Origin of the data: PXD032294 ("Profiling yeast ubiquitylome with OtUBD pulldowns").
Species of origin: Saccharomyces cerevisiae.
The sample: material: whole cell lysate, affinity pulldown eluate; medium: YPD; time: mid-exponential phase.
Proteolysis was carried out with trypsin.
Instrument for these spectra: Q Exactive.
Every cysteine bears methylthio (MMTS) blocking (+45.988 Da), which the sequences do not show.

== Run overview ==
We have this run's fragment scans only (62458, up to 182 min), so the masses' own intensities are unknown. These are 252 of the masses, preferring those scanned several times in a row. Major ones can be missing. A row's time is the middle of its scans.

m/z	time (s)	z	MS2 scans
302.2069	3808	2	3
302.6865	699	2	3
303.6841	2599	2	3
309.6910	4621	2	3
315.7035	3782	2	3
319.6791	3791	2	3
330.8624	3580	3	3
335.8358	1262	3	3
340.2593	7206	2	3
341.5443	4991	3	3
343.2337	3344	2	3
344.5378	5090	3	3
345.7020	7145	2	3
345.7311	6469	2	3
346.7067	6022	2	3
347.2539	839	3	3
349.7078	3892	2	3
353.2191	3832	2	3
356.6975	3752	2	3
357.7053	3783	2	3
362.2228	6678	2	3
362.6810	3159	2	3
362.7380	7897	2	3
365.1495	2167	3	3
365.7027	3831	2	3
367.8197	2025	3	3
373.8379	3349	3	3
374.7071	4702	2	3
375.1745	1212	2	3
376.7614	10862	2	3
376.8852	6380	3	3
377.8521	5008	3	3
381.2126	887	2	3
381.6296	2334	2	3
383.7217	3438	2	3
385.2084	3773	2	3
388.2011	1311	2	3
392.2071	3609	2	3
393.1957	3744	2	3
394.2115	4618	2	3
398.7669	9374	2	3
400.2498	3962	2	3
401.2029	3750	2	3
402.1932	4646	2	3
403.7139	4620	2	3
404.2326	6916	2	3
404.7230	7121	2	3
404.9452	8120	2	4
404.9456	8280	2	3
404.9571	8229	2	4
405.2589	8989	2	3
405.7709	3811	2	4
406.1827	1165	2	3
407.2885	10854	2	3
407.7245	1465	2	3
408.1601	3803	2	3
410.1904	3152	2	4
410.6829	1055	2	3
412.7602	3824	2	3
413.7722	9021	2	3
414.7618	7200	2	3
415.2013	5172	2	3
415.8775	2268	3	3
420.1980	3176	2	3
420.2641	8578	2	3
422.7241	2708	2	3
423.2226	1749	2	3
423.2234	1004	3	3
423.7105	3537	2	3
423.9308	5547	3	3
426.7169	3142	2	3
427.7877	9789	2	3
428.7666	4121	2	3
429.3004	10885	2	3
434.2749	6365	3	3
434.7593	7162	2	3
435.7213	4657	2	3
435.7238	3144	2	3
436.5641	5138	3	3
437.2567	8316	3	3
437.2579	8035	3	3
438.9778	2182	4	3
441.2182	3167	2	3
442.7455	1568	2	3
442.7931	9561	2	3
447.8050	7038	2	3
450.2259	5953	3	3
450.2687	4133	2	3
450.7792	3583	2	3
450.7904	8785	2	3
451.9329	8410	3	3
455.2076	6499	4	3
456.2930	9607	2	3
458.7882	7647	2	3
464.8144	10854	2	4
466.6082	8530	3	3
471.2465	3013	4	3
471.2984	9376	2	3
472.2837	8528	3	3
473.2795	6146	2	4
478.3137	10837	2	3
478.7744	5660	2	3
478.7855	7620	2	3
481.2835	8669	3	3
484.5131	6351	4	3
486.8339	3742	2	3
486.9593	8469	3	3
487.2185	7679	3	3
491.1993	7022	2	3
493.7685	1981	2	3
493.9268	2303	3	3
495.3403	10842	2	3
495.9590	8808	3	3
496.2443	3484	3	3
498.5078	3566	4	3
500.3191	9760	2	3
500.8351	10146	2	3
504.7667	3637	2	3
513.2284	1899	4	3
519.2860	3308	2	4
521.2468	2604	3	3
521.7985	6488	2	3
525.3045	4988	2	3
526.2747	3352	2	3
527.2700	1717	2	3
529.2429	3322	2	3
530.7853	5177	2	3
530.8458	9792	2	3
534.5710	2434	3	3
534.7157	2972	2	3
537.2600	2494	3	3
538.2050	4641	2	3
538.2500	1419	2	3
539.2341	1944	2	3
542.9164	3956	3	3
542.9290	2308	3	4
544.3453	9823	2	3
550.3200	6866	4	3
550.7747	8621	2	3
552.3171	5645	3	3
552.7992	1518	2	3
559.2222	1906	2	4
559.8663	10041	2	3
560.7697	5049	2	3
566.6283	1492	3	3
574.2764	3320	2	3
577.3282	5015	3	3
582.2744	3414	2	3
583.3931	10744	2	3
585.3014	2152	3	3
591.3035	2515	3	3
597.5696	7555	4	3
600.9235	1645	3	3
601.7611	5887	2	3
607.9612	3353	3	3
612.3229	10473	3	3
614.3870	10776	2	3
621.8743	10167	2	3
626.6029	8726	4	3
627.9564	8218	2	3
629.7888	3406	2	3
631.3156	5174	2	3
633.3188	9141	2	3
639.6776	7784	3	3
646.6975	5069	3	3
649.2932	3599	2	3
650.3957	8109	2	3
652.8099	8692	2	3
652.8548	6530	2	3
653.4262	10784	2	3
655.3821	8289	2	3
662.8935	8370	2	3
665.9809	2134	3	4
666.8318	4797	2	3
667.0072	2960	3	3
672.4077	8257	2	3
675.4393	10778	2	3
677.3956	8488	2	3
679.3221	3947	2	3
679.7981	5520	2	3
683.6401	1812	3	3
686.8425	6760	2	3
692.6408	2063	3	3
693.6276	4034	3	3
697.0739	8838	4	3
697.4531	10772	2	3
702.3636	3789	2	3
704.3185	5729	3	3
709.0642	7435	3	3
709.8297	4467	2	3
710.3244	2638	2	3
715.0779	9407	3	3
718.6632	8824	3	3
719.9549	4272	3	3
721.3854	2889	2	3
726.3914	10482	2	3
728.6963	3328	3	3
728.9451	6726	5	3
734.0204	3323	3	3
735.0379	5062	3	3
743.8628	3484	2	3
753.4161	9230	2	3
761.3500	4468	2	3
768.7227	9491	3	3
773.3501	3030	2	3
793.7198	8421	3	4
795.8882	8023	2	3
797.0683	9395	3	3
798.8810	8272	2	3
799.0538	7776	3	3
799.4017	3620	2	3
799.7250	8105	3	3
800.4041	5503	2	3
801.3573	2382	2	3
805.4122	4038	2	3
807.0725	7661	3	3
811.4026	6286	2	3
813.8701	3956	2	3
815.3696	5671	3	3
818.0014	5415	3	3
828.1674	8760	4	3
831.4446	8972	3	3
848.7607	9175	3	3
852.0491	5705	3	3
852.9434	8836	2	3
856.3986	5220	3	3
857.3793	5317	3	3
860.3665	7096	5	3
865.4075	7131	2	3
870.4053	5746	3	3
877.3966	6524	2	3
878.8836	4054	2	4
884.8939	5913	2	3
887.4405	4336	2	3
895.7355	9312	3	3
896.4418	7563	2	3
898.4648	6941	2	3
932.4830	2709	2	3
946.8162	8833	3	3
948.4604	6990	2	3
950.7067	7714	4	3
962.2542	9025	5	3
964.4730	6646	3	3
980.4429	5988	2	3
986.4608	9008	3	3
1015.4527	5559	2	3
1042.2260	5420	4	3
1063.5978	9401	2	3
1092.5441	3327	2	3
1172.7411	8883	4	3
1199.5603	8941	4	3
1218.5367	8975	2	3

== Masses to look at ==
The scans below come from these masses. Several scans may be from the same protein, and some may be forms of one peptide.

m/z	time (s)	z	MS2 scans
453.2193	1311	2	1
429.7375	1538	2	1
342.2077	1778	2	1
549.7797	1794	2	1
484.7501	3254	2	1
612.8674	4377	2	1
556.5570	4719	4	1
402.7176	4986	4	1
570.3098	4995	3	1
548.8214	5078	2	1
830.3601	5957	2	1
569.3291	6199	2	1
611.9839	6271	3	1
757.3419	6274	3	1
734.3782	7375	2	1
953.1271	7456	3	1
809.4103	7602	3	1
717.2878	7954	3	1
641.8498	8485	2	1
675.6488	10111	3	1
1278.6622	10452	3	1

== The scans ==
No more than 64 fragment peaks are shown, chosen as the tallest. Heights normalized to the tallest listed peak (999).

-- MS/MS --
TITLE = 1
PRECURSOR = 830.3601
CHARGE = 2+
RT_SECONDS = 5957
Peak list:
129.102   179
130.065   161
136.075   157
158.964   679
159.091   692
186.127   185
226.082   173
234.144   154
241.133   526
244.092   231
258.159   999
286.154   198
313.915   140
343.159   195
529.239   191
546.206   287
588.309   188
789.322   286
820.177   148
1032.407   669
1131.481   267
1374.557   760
Likeliest peptide: WVNEVNEGSVSCYK - fairly confident, 90%
Peak labels: 129.102 is y(1)-H2O; 136.075 is immonium Y; 159.091 is immonium W; 226.082 is int. NE-H2O; 244.092 is int. NE; 258.159 is a(2); 286.154 is b(2); 343.159 is int. VNE; 529.239 is b(4); 546.206 is y(4); 789.322 is y(7); 1032.407 is y(9); 1131.481 is y(10); 1374.557 is y(12)

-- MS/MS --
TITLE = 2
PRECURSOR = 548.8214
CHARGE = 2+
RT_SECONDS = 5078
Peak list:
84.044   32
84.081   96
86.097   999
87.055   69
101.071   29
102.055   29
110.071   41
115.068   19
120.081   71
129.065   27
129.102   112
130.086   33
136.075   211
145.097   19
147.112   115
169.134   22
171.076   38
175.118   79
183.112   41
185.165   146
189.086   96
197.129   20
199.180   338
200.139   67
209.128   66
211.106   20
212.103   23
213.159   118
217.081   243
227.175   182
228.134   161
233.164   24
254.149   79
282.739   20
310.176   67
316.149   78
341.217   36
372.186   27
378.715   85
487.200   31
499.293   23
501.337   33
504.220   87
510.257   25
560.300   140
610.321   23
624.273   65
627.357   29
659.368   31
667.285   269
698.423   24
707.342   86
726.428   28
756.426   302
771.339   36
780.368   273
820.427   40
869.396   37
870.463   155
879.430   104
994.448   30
Likeliest peptide: LLNPVGLQDK - confident, 99%
Peak labels: 84.044 is immonium Q-NH3; 84.081 is immonium K-NH3; 86.097 is immonium L/I; 87.055 is immonium N; 101.071 is immonium Q; 129.102 is y(1)-H2O; 130.086 is y(1)-NH3; 147.112 is y(1); 169.134 is int. PV-CO; 197.129 is int. PV; 199.180 is a(2); 200.139 is int. LN-CO; 212.103 is int. NP; 227.175 is b(2); 228.134 is int. LN; 254.149 is int. PVG; 341.217 is b(3); 372.186 is y(3)-H2O; 378.715 is y(7)++; 560.300 is y(5); 610.321 is int. PVGLQD; 659.368 is y(6); 756.426 is y(7); 870.463 is y(8)

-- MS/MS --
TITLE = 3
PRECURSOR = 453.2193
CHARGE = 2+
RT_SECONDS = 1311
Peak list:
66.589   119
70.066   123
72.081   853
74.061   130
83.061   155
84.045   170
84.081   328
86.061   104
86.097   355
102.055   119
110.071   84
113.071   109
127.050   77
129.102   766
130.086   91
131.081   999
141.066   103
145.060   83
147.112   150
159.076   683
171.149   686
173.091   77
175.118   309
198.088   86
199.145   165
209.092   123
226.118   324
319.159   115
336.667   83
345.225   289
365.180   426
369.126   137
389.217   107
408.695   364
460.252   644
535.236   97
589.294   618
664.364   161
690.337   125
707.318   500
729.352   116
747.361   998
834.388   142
Likeliest peptide: ASGTEDAVR - confident, 99%
Peak labels: 72.081 is immonium V; 74.061 is immonium T; 84.045 is immonium E-H2O; 102.055 is immonium E; 127.050 is int. SG-H2O; 131.081 is a(2); 141.066 is b(2)-H2O; 145.060 is int. SG; 159.076 is b(2); 175.118 is y(1); 198.088 is b(3)-H2O; 336.667 is y(6)-H2O++; 345.225 is y(3); 365.180 is y(7)-H2O++; 408.695 is y(8)-H2O++; 460.252 is y(4); 589.294 is y(5); 690.337 is y(6); 729.352 is y(7)-H2O; 747.361 is y(7); 834.388 is y(8)

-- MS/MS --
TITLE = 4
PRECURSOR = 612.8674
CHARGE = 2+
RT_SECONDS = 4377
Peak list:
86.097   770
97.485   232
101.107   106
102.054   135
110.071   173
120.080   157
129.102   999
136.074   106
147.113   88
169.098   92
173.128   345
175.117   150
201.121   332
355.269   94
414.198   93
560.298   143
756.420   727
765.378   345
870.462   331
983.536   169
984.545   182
Relative to scan 2, the neutral mass is about 128.09 Da heavier. Shared peaks include scan 2's y(1), y(5), y(7) and y(8). Moved by the same mass: scan 2's b(2) to 355.269 (b(3) here).
Likeliest peptide: KLLNPVGLQDK - confident, 99%
Peak labels: 86.097 is immonium L/I; 101.107 is a(1); 129.102 is y(1)-H2O; 147.113 is y(1); 355.269 is b(3); 414.198 is int. GLQD; 560.298 is y(5); 756.420 is y(7); 870.462 is y(8); 983.536 is y(9); 984.545 is y(9) 13C

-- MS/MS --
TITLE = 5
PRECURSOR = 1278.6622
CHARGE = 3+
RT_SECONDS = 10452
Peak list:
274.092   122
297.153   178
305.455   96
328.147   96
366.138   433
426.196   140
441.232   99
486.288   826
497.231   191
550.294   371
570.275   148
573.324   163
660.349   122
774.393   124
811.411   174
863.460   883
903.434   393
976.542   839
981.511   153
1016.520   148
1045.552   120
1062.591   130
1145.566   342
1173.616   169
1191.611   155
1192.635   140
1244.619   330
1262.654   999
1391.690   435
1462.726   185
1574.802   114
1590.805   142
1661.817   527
Likeliest peptide: no peptide assigned

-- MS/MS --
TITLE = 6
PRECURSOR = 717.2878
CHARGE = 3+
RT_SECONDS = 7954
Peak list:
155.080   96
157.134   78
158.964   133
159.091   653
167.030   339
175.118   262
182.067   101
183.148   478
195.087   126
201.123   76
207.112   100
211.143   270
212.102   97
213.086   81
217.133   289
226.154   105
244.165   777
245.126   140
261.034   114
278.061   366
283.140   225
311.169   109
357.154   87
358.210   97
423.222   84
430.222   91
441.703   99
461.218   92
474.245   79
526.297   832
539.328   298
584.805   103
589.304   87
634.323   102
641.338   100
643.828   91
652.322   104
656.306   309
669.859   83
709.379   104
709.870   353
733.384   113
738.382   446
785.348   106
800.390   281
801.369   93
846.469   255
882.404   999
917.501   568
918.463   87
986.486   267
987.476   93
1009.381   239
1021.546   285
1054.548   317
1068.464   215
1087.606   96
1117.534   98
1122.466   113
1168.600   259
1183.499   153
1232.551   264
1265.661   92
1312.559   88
Likeliest peptide: CQWSTWEDWPEGAESHR - fairly confident, 90%
Peak labels: 159.091 is immonium W; 175.118 is y(1); 261.034 is b(2)-NH3; 278.061 is b(2); 441.703 is y(8)++; 656.306 is y(6); 785.348 is y(7); 882.404 is y(8); 1068.464 is y(9); 1183.499 is y(10); 1312.559 is y(11)

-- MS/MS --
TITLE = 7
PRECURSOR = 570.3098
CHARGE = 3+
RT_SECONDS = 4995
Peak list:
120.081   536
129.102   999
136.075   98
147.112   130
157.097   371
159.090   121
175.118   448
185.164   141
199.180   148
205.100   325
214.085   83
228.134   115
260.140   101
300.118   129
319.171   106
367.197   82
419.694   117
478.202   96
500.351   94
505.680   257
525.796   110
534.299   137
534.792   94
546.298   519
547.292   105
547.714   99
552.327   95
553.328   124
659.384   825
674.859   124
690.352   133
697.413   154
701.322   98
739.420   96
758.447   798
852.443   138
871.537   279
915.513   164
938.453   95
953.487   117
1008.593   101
Likeliest peptide: TMKPDQHLVINISGR - confident, 99%
Peak labels: 175.118 is y(1); 205.100 is a(2); 228.134 is int. IN; 260.140 is int. MK; 319.171 is y(3); 419.694 is b(7)++; 478.202 is int. PDQH; 546.298 is y(5); 659.384 is y(6); 674.859 is y(12)++; 690.352 is int. PDQHLV; 701.322 is b(6); 758.447 is y(7); 871.537 is y(8); 1008.593 is y(9)

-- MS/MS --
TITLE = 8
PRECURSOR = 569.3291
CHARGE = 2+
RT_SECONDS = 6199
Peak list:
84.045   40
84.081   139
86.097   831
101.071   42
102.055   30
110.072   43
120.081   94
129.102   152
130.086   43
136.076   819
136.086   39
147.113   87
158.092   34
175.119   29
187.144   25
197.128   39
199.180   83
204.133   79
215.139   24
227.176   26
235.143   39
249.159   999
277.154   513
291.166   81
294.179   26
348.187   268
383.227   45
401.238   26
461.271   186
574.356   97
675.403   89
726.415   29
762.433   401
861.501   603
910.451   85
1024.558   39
Likeliest peptide: LYVSTLIGSGK - confident, 99%
Peak labels: 84.081 is immonium K-NH3; 86.097 is immonium L/I; 129.102 is y(1)-H2O; 130.086 is y(1)-NH3; 136.076 is immonium Y; 147.113 is y(1); 187.144 is int. TL-CO; 197.128 is int. TL-H2O; 199.180 is int. LI-CO; 204.133 is y(2); 215.139 is int. TL; 227.176 is int. LI; 249.159 is a(2); 277.154 is b(2); 291.166 is y(3); 348.187 is y(4); 401.238 is int. VSTL; 461.271 is y(5); 574.356 is y(6); 675.403 is y(7); 762.433 is y(8); 861.501 is y(9); 1024.558 is y(10)

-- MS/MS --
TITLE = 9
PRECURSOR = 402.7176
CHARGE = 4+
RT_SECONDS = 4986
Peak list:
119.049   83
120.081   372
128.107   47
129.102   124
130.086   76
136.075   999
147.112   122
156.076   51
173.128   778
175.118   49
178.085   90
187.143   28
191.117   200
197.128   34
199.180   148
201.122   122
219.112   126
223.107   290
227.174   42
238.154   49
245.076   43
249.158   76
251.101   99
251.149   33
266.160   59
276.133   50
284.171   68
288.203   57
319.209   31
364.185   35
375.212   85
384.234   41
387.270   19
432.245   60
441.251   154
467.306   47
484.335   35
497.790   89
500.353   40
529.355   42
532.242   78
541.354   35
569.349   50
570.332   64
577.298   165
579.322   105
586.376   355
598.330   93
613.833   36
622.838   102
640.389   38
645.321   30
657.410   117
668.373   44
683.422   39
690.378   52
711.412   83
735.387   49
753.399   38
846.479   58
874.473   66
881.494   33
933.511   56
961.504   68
Likeliest peptide: SLYSYIGRPSSLHK - confident, 99%
Peak labels: 129.102 is y(1)-H2O; 130.086 is y(1)-NH3; 136.075 is immonium Y; 147.112 is y(1); 173.128 is a(2); 201.122 is b(2); 223.107 is int. YS-CO; 251.101 is int. YS; 251.149 is int. LH; 266.160 is y(2)-H2O; 284.171 is y(2); 364.185 is b(3); 432.245 is y(8)-H2O++; 441.251 is y(8)++; 497.790 is y(9)++; 579.322 is y(10)++; 613.833 is y(11)-H2O++; 622.838 is y(11)++; 668.373 is y(6); 881.494 is y(8)

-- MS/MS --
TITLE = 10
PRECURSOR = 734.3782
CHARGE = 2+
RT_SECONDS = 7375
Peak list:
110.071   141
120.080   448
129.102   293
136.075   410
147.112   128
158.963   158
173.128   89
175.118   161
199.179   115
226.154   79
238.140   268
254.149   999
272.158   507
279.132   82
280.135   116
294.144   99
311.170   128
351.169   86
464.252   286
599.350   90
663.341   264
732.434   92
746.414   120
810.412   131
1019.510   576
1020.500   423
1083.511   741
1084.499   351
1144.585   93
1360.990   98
Likeliest peptide: GTLIGSEFAQLGM(ox)K - confident, 99%
Peak labels: 120.080 is immonium F; 129.102 is y(1)-H2O; 147.112 is y(1); 254.149 is b(3)-H2O; 272.158 is b(3); 294.144 is y(2); 351.169 is y(3); 464.252 is y(4); 599.350 is y(6)-CH4SO; 663.341 is y(6); 746.414 is y(7)-CH4SO; 810.412 is y(7); 1019.510 is y(10)-CH4SO; 1083.511 is y(10)

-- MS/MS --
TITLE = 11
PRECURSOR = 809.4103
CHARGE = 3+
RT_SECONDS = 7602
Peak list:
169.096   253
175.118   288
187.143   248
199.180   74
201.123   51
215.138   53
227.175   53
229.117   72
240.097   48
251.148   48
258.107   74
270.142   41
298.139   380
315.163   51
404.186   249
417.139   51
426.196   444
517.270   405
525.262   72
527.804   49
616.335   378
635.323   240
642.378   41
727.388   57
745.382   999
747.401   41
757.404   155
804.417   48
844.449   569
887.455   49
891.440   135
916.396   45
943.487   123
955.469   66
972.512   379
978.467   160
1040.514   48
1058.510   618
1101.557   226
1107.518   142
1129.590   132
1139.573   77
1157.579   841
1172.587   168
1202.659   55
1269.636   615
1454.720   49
Likeliest peptide: KLLASEDWDVPAEQVEVINDR - confident, 99%
Peak labels: 169.096 is int. PA; 175.118 is y(1); 199.180 is int. LL-CO; 201.123 is int. VE-CO; 227.175 is int. LL; 229.117 is int. VE; 240.097 is int. EQ-H2O; 258.107 is int. EQ; 298.139 is int. PAE; 404.186 is y(3); 417.139 is int. DWD; 426.196 is int. PAEQ; 517.270 is y(4); 525.262 is int. PAEQV; 616.335 is y(5); 635.323 is y(11)++; 642.378 is b(6); 745.382 is y(6); 757.404 is b(7); 844.449 is y(7); 943.487 is b(8); 955.469 is b(17)++; 972.512 is y(8); 1040.514 is b(9)-H2O; 1058.510 is b(9); 1101.557 is y(9); 1129.590 is a(10); 1139.573 is b(10)-H2O; 1157.579 is b(10); 1172.587 is y(10); 1269.636 is y(11); 1454.720 is b(13)

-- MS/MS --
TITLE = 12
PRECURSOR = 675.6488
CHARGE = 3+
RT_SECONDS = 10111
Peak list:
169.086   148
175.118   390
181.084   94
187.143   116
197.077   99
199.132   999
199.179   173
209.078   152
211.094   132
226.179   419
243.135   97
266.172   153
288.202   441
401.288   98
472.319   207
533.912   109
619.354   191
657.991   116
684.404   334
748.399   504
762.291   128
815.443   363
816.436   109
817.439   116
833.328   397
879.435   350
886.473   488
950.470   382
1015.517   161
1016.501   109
Likeliest peptide: AEM(ox)DIDAALEAMEM(ox)ALLR - confident, 99%
Peak labels: 175.118 is y(1); 288.202 is y(2); 401.288 is y(3); 472.319 is y(4); 619.354 is y(5); 748.399 is y(6); 762.291 is b(7); 815.443 is y(7)-CH4SO; 833.328 is b(8); 879.435 is y(7); 886.473 is y(8)-CH4SO; 950.470 is y(8); 1015.517 is y(9)-CH4SO

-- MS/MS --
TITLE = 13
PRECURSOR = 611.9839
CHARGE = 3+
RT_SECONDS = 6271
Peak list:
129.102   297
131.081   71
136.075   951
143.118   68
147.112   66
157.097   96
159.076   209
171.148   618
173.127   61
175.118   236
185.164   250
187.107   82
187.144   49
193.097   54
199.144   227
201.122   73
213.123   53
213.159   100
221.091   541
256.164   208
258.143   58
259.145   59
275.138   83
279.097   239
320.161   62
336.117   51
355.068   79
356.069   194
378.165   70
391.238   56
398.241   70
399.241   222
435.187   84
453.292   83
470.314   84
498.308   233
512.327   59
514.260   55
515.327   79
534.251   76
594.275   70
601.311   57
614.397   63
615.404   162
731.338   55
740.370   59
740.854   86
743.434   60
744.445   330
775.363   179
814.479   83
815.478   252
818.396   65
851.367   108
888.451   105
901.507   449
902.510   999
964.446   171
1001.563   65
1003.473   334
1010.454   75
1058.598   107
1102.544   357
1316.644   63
Likeliest peptide: VVGVYDVVDLNDENKR - confident, 99%
Peak labels: 136.075 is immonium Y; 171.148 is a(2); 175.118 is y(1); 199.144 is b(2); 256.164 is b(3); 320.161 is int. GVY; 378.165 is int. VYD; 435.187 is int. GVYD; 601.311 is y(10)++; 731.338 is y(12)-H2O++; 775.363 is y(6); 818.396 is y(14)++; 888.451 is y(7); 1003.473 is y(8); 1102.544 is y(9); 1316.644 is y(11)

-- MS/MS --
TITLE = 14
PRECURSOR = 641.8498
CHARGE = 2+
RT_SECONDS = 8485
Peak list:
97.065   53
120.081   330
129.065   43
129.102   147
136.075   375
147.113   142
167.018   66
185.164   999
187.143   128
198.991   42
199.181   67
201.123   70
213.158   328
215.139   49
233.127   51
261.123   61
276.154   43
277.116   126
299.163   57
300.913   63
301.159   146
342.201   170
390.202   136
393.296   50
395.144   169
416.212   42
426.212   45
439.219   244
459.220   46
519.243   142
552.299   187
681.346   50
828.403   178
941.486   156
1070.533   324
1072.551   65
Likeliest peptide: LVELFEIYEK - confident, 99%
Peak labels: 120.081 is immonium F; 129.102 is y(1)-H2O; 136.075 is immonium Y; 147.113 is y(1); 185.164 is a(2); 213.158 is b(2); 276.154 is y(2); 277.116 is int. FE; 342.201 is b(3); 390.202 is int. ELF; 439.219 is y(3); 519.243 is int. ELFE; 552.299 is y(4); 681.346 is y(5); 828.403 is y(6); 941.486 is y(7); 1070.533 is y(8)

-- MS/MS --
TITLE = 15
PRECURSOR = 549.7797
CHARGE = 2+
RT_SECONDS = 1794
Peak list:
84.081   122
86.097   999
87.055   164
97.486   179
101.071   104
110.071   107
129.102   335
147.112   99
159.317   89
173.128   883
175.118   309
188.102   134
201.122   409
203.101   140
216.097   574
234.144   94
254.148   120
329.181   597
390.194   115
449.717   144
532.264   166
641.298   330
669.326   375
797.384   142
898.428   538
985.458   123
Likeliest peptide: SITQHEVER - confident, 99%
Peak labels: 86.097 is immonium L/I; 101.071 is immonium Q; 110.071 is immonium H; 173.128 is a(2); 175.118 is y(1); 201.122 is b(2); 390.194 is y(6)-H2O++; 449.717 is y(7)++; 532.264 is y(4); 669.326 is y(5); 797.384 is y(6); 898.428 is y(7)

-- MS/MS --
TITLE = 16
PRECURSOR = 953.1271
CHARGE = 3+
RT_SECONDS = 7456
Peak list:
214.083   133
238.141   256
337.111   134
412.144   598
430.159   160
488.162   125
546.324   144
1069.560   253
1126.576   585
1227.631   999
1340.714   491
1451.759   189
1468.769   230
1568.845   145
Likeliest peptide: ESSSGLENDEEIVQLTGN(deam)GHTIVNSVK - tentative, 55%
Peak labels: 430.159 is b(5)-H2O; 488.162 is int. ENDE; 546.324 is y(5); 1069.560 is y(10); 1126.576 is y(11); 1227.631 is y(12); 1340.714 is y(13); 1468.769 is y(14)

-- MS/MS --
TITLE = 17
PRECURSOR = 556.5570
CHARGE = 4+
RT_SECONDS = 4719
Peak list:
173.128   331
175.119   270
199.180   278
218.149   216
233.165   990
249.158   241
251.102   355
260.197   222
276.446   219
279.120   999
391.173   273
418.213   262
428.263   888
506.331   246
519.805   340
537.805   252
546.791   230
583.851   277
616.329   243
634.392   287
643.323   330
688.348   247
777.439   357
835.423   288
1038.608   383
Likeliest peptide: SNTNADEIVIKPVTNAKPVGR - tentative, 60%
Peak labels: 175.119 is y(1); 428.263 is y(4); 519.805 is y(10)++; 583.851 is y(11)++; 1038.608 is y(10)

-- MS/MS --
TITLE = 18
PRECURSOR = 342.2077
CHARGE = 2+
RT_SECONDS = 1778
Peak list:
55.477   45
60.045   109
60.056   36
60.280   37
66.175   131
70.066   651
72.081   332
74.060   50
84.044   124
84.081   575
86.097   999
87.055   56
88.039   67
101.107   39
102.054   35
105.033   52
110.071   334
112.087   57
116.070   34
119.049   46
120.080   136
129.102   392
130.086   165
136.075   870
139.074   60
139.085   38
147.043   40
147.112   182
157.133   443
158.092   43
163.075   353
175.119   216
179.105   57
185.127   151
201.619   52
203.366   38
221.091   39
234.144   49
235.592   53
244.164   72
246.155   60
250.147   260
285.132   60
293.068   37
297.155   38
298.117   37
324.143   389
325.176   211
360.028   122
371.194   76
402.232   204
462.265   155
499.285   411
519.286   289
Likeliest peptide: LAPPASK - doubtful, 35%
Peak labels: 60.045 is immonium S; 70.066 is immonium P; 84.081 is immonium K-NH3; 86.097 is immonium L/I; 101.107 is immonium K; 129.102 is y(1)-H2O; 130.086 is y(1)-NH3; 147.112 is y(1); 157.133 is a(2); 185.127 is b(2); 201.619 is y(4)++; 234.144 is y(2); 250.147 is y(5)++; 402.232 is y(4); 499.285 is y(5); 519.286 is b(6)-H2O

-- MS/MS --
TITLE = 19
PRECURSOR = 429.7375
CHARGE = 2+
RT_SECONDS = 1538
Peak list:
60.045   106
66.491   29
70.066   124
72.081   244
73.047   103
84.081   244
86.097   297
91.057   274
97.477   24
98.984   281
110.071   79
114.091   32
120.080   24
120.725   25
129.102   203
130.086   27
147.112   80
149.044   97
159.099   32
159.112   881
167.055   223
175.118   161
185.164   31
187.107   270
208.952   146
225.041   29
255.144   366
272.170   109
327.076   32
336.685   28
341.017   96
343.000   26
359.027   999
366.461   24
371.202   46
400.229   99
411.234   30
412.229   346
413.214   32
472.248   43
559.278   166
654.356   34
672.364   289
Likeliest peptide: SVLSTHSK - confident, 99%
Peak labels: 60.045 is a(1); 72.081 is immonium V; 84.081 is immonium K-NH3; 86.097 is immonium L/I; 110.071 is immonium H; 129.102 is y(1)-H2O; 130.086 is y(1)-NH3; 147.112 is y(1); 159.112 is a(2); 187.107 is b(2); 336.685 is y(6)++; 371.202 is y(3); 472.248 is y(4); 559.278 is y(5); 654.356 is y(6)-H2O; 672.364 is y(6)

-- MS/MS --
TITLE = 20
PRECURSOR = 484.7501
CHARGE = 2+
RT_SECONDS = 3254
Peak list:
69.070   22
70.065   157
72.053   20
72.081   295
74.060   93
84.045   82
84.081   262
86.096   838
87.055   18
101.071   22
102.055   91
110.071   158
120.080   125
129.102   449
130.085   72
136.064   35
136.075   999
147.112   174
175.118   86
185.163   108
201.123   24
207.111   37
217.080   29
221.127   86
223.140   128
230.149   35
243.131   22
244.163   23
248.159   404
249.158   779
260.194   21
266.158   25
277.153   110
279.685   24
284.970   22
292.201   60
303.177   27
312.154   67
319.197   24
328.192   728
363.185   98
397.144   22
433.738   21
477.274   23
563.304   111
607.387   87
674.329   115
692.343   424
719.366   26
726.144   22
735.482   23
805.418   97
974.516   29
Likeliest peptide: YIESLDTK - confident, 99%
Peak labels: 74.060 is immonium T; 84.045 is immonium E-H2O; 84.081 is immonium K-NH3; 86.096 is immonium L/I; 102.055 is immonium E; 129.102 is y(1)-H2O; 130.085 is y(1)-NH3; 136.075 is immonium Y; 147.112 is y(1); 201.123 is int. SL; 217.080 is int. ES; 230.149 is y(2)-H2O; 243.131 is int. IE; 248.159 is y(2); 249.158 is a(2); 277.153 is b(2); 363.185 is y(3); 563.304 is y(5); 674.329 is y(6)-H2O; 692.343 is y(6); 805.418 is y(7)

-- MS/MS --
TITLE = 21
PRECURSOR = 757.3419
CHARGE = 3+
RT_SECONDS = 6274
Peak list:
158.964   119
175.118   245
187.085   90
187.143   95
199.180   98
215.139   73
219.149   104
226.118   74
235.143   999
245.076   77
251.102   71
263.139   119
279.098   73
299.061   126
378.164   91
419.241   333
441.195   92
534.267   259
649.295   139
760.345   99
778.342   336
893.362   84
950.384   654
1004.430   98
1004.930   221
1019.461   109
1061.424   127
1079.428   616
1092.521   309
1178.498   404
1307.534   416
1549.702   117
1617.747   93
Likeliest peptide: VYDETINKEVEGDEDDLMR - confident, 99%
Peak labels: 175.118 is y(1); 187.143 is int. TI-CO; 215.139 is int. TI; 235.143 is a(2); 245.076 is int. DE; 251.102 is int. YD-CO; 263.139 is b(2); 279.098 is int. YD; 378.164 is b(3); 419.241 is y(3); 534.267 is y(4); 649.295 is y(5); 778.342 is y(6); 893.362 is y(7); 950.384 is y(8); 1004.430 is y(17)++; 1004.930 is y(17)++ 13C; 1061.424 is y(9)-H2O; 1079.428 is y(9); 1092.521 is b(9); 1178.498 is y(10); 1307.534 is y(11)

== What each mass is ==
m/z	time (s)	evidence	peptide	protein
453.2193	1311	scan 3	ASGTEDAVR	PCM1
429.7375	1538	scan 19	SVLSTHSK	CDC1
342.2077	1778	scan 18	LAPPASK (only a guess)	BUD3, if the peptide is right
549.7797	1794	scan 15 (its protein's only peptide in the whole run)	SITQHEVER	FEN2 (rests on one peptide)
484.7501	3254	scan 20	YIESLDTK	BET2
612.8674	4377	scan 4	KLLNPVGLQDK	PCM1
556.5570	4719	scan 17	SNTNADEIVIKPVTNAKPVGR (uncertain)	NBA1, if the peptide is right
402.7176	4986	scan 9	SLYSYIGRPSSLHK	TRP5
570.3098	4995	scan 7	TMKPDQHLVINISGR	TRP5
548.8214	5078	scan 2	LLNPVGLQDK	PCM1
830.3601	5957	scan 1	WVNEVNEGSVSCYK	MRS6
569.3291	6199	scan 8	LYVSTLIGSGK	MRS6
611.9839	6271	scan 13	VVGVYDVVDLNDENKR	BUD3
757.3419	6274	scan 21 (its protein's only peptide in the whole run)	VYDETINKEVEGDEDDLMR	RPF1 (rests on one peptide)
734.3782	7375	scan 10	GTLIGSEFAQLGM(ox)K	NBA1
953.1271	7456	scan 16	ESSSGLENDEEIVQLTGN(deam)GHTIVNSVK (uncertain)	MRS6, if the peptide is right
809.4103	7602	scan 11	KLLASEDWDVPAEQVEVINDR	PCM1
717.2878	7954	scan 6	CQWSTWEDWPEGAESHR	CDC1
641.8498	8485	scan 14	LVELFEIYEK	COG6
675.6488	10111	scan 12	AEM(ox)DIDAALEAMEM(ox)ALLR	MRS6
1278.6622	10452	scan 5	unassigned	-

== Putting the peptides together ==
- Scans 1, 8 and 12: 3 peptides of Rab proteins geranylgeranyltransferase component A (MRS6, P32864). These scans cover residues 96-109, 113-123 and 422-439 of its 603 residues. Scan 16 may belong here too.
- Scans 2, 3, 4 and 11: 4 peptides of Phosphoacetylglucosamine mutase (PCM1, P38628). These scans cover residues 239-259, 496-506 and 523-531 of its 557 residues.
- Scans 6 and 19: 2 peptides of Cell division control protein 1 (CDC1, P40986). These scans cover residues 9-16 and 73-89 of its 491 residues.
- Scans 7 and 9: 2 peptides of Tryptophan synthase (TRP5, P00931). These scans cover residues 344-357 and 662-676 of its 707 residues.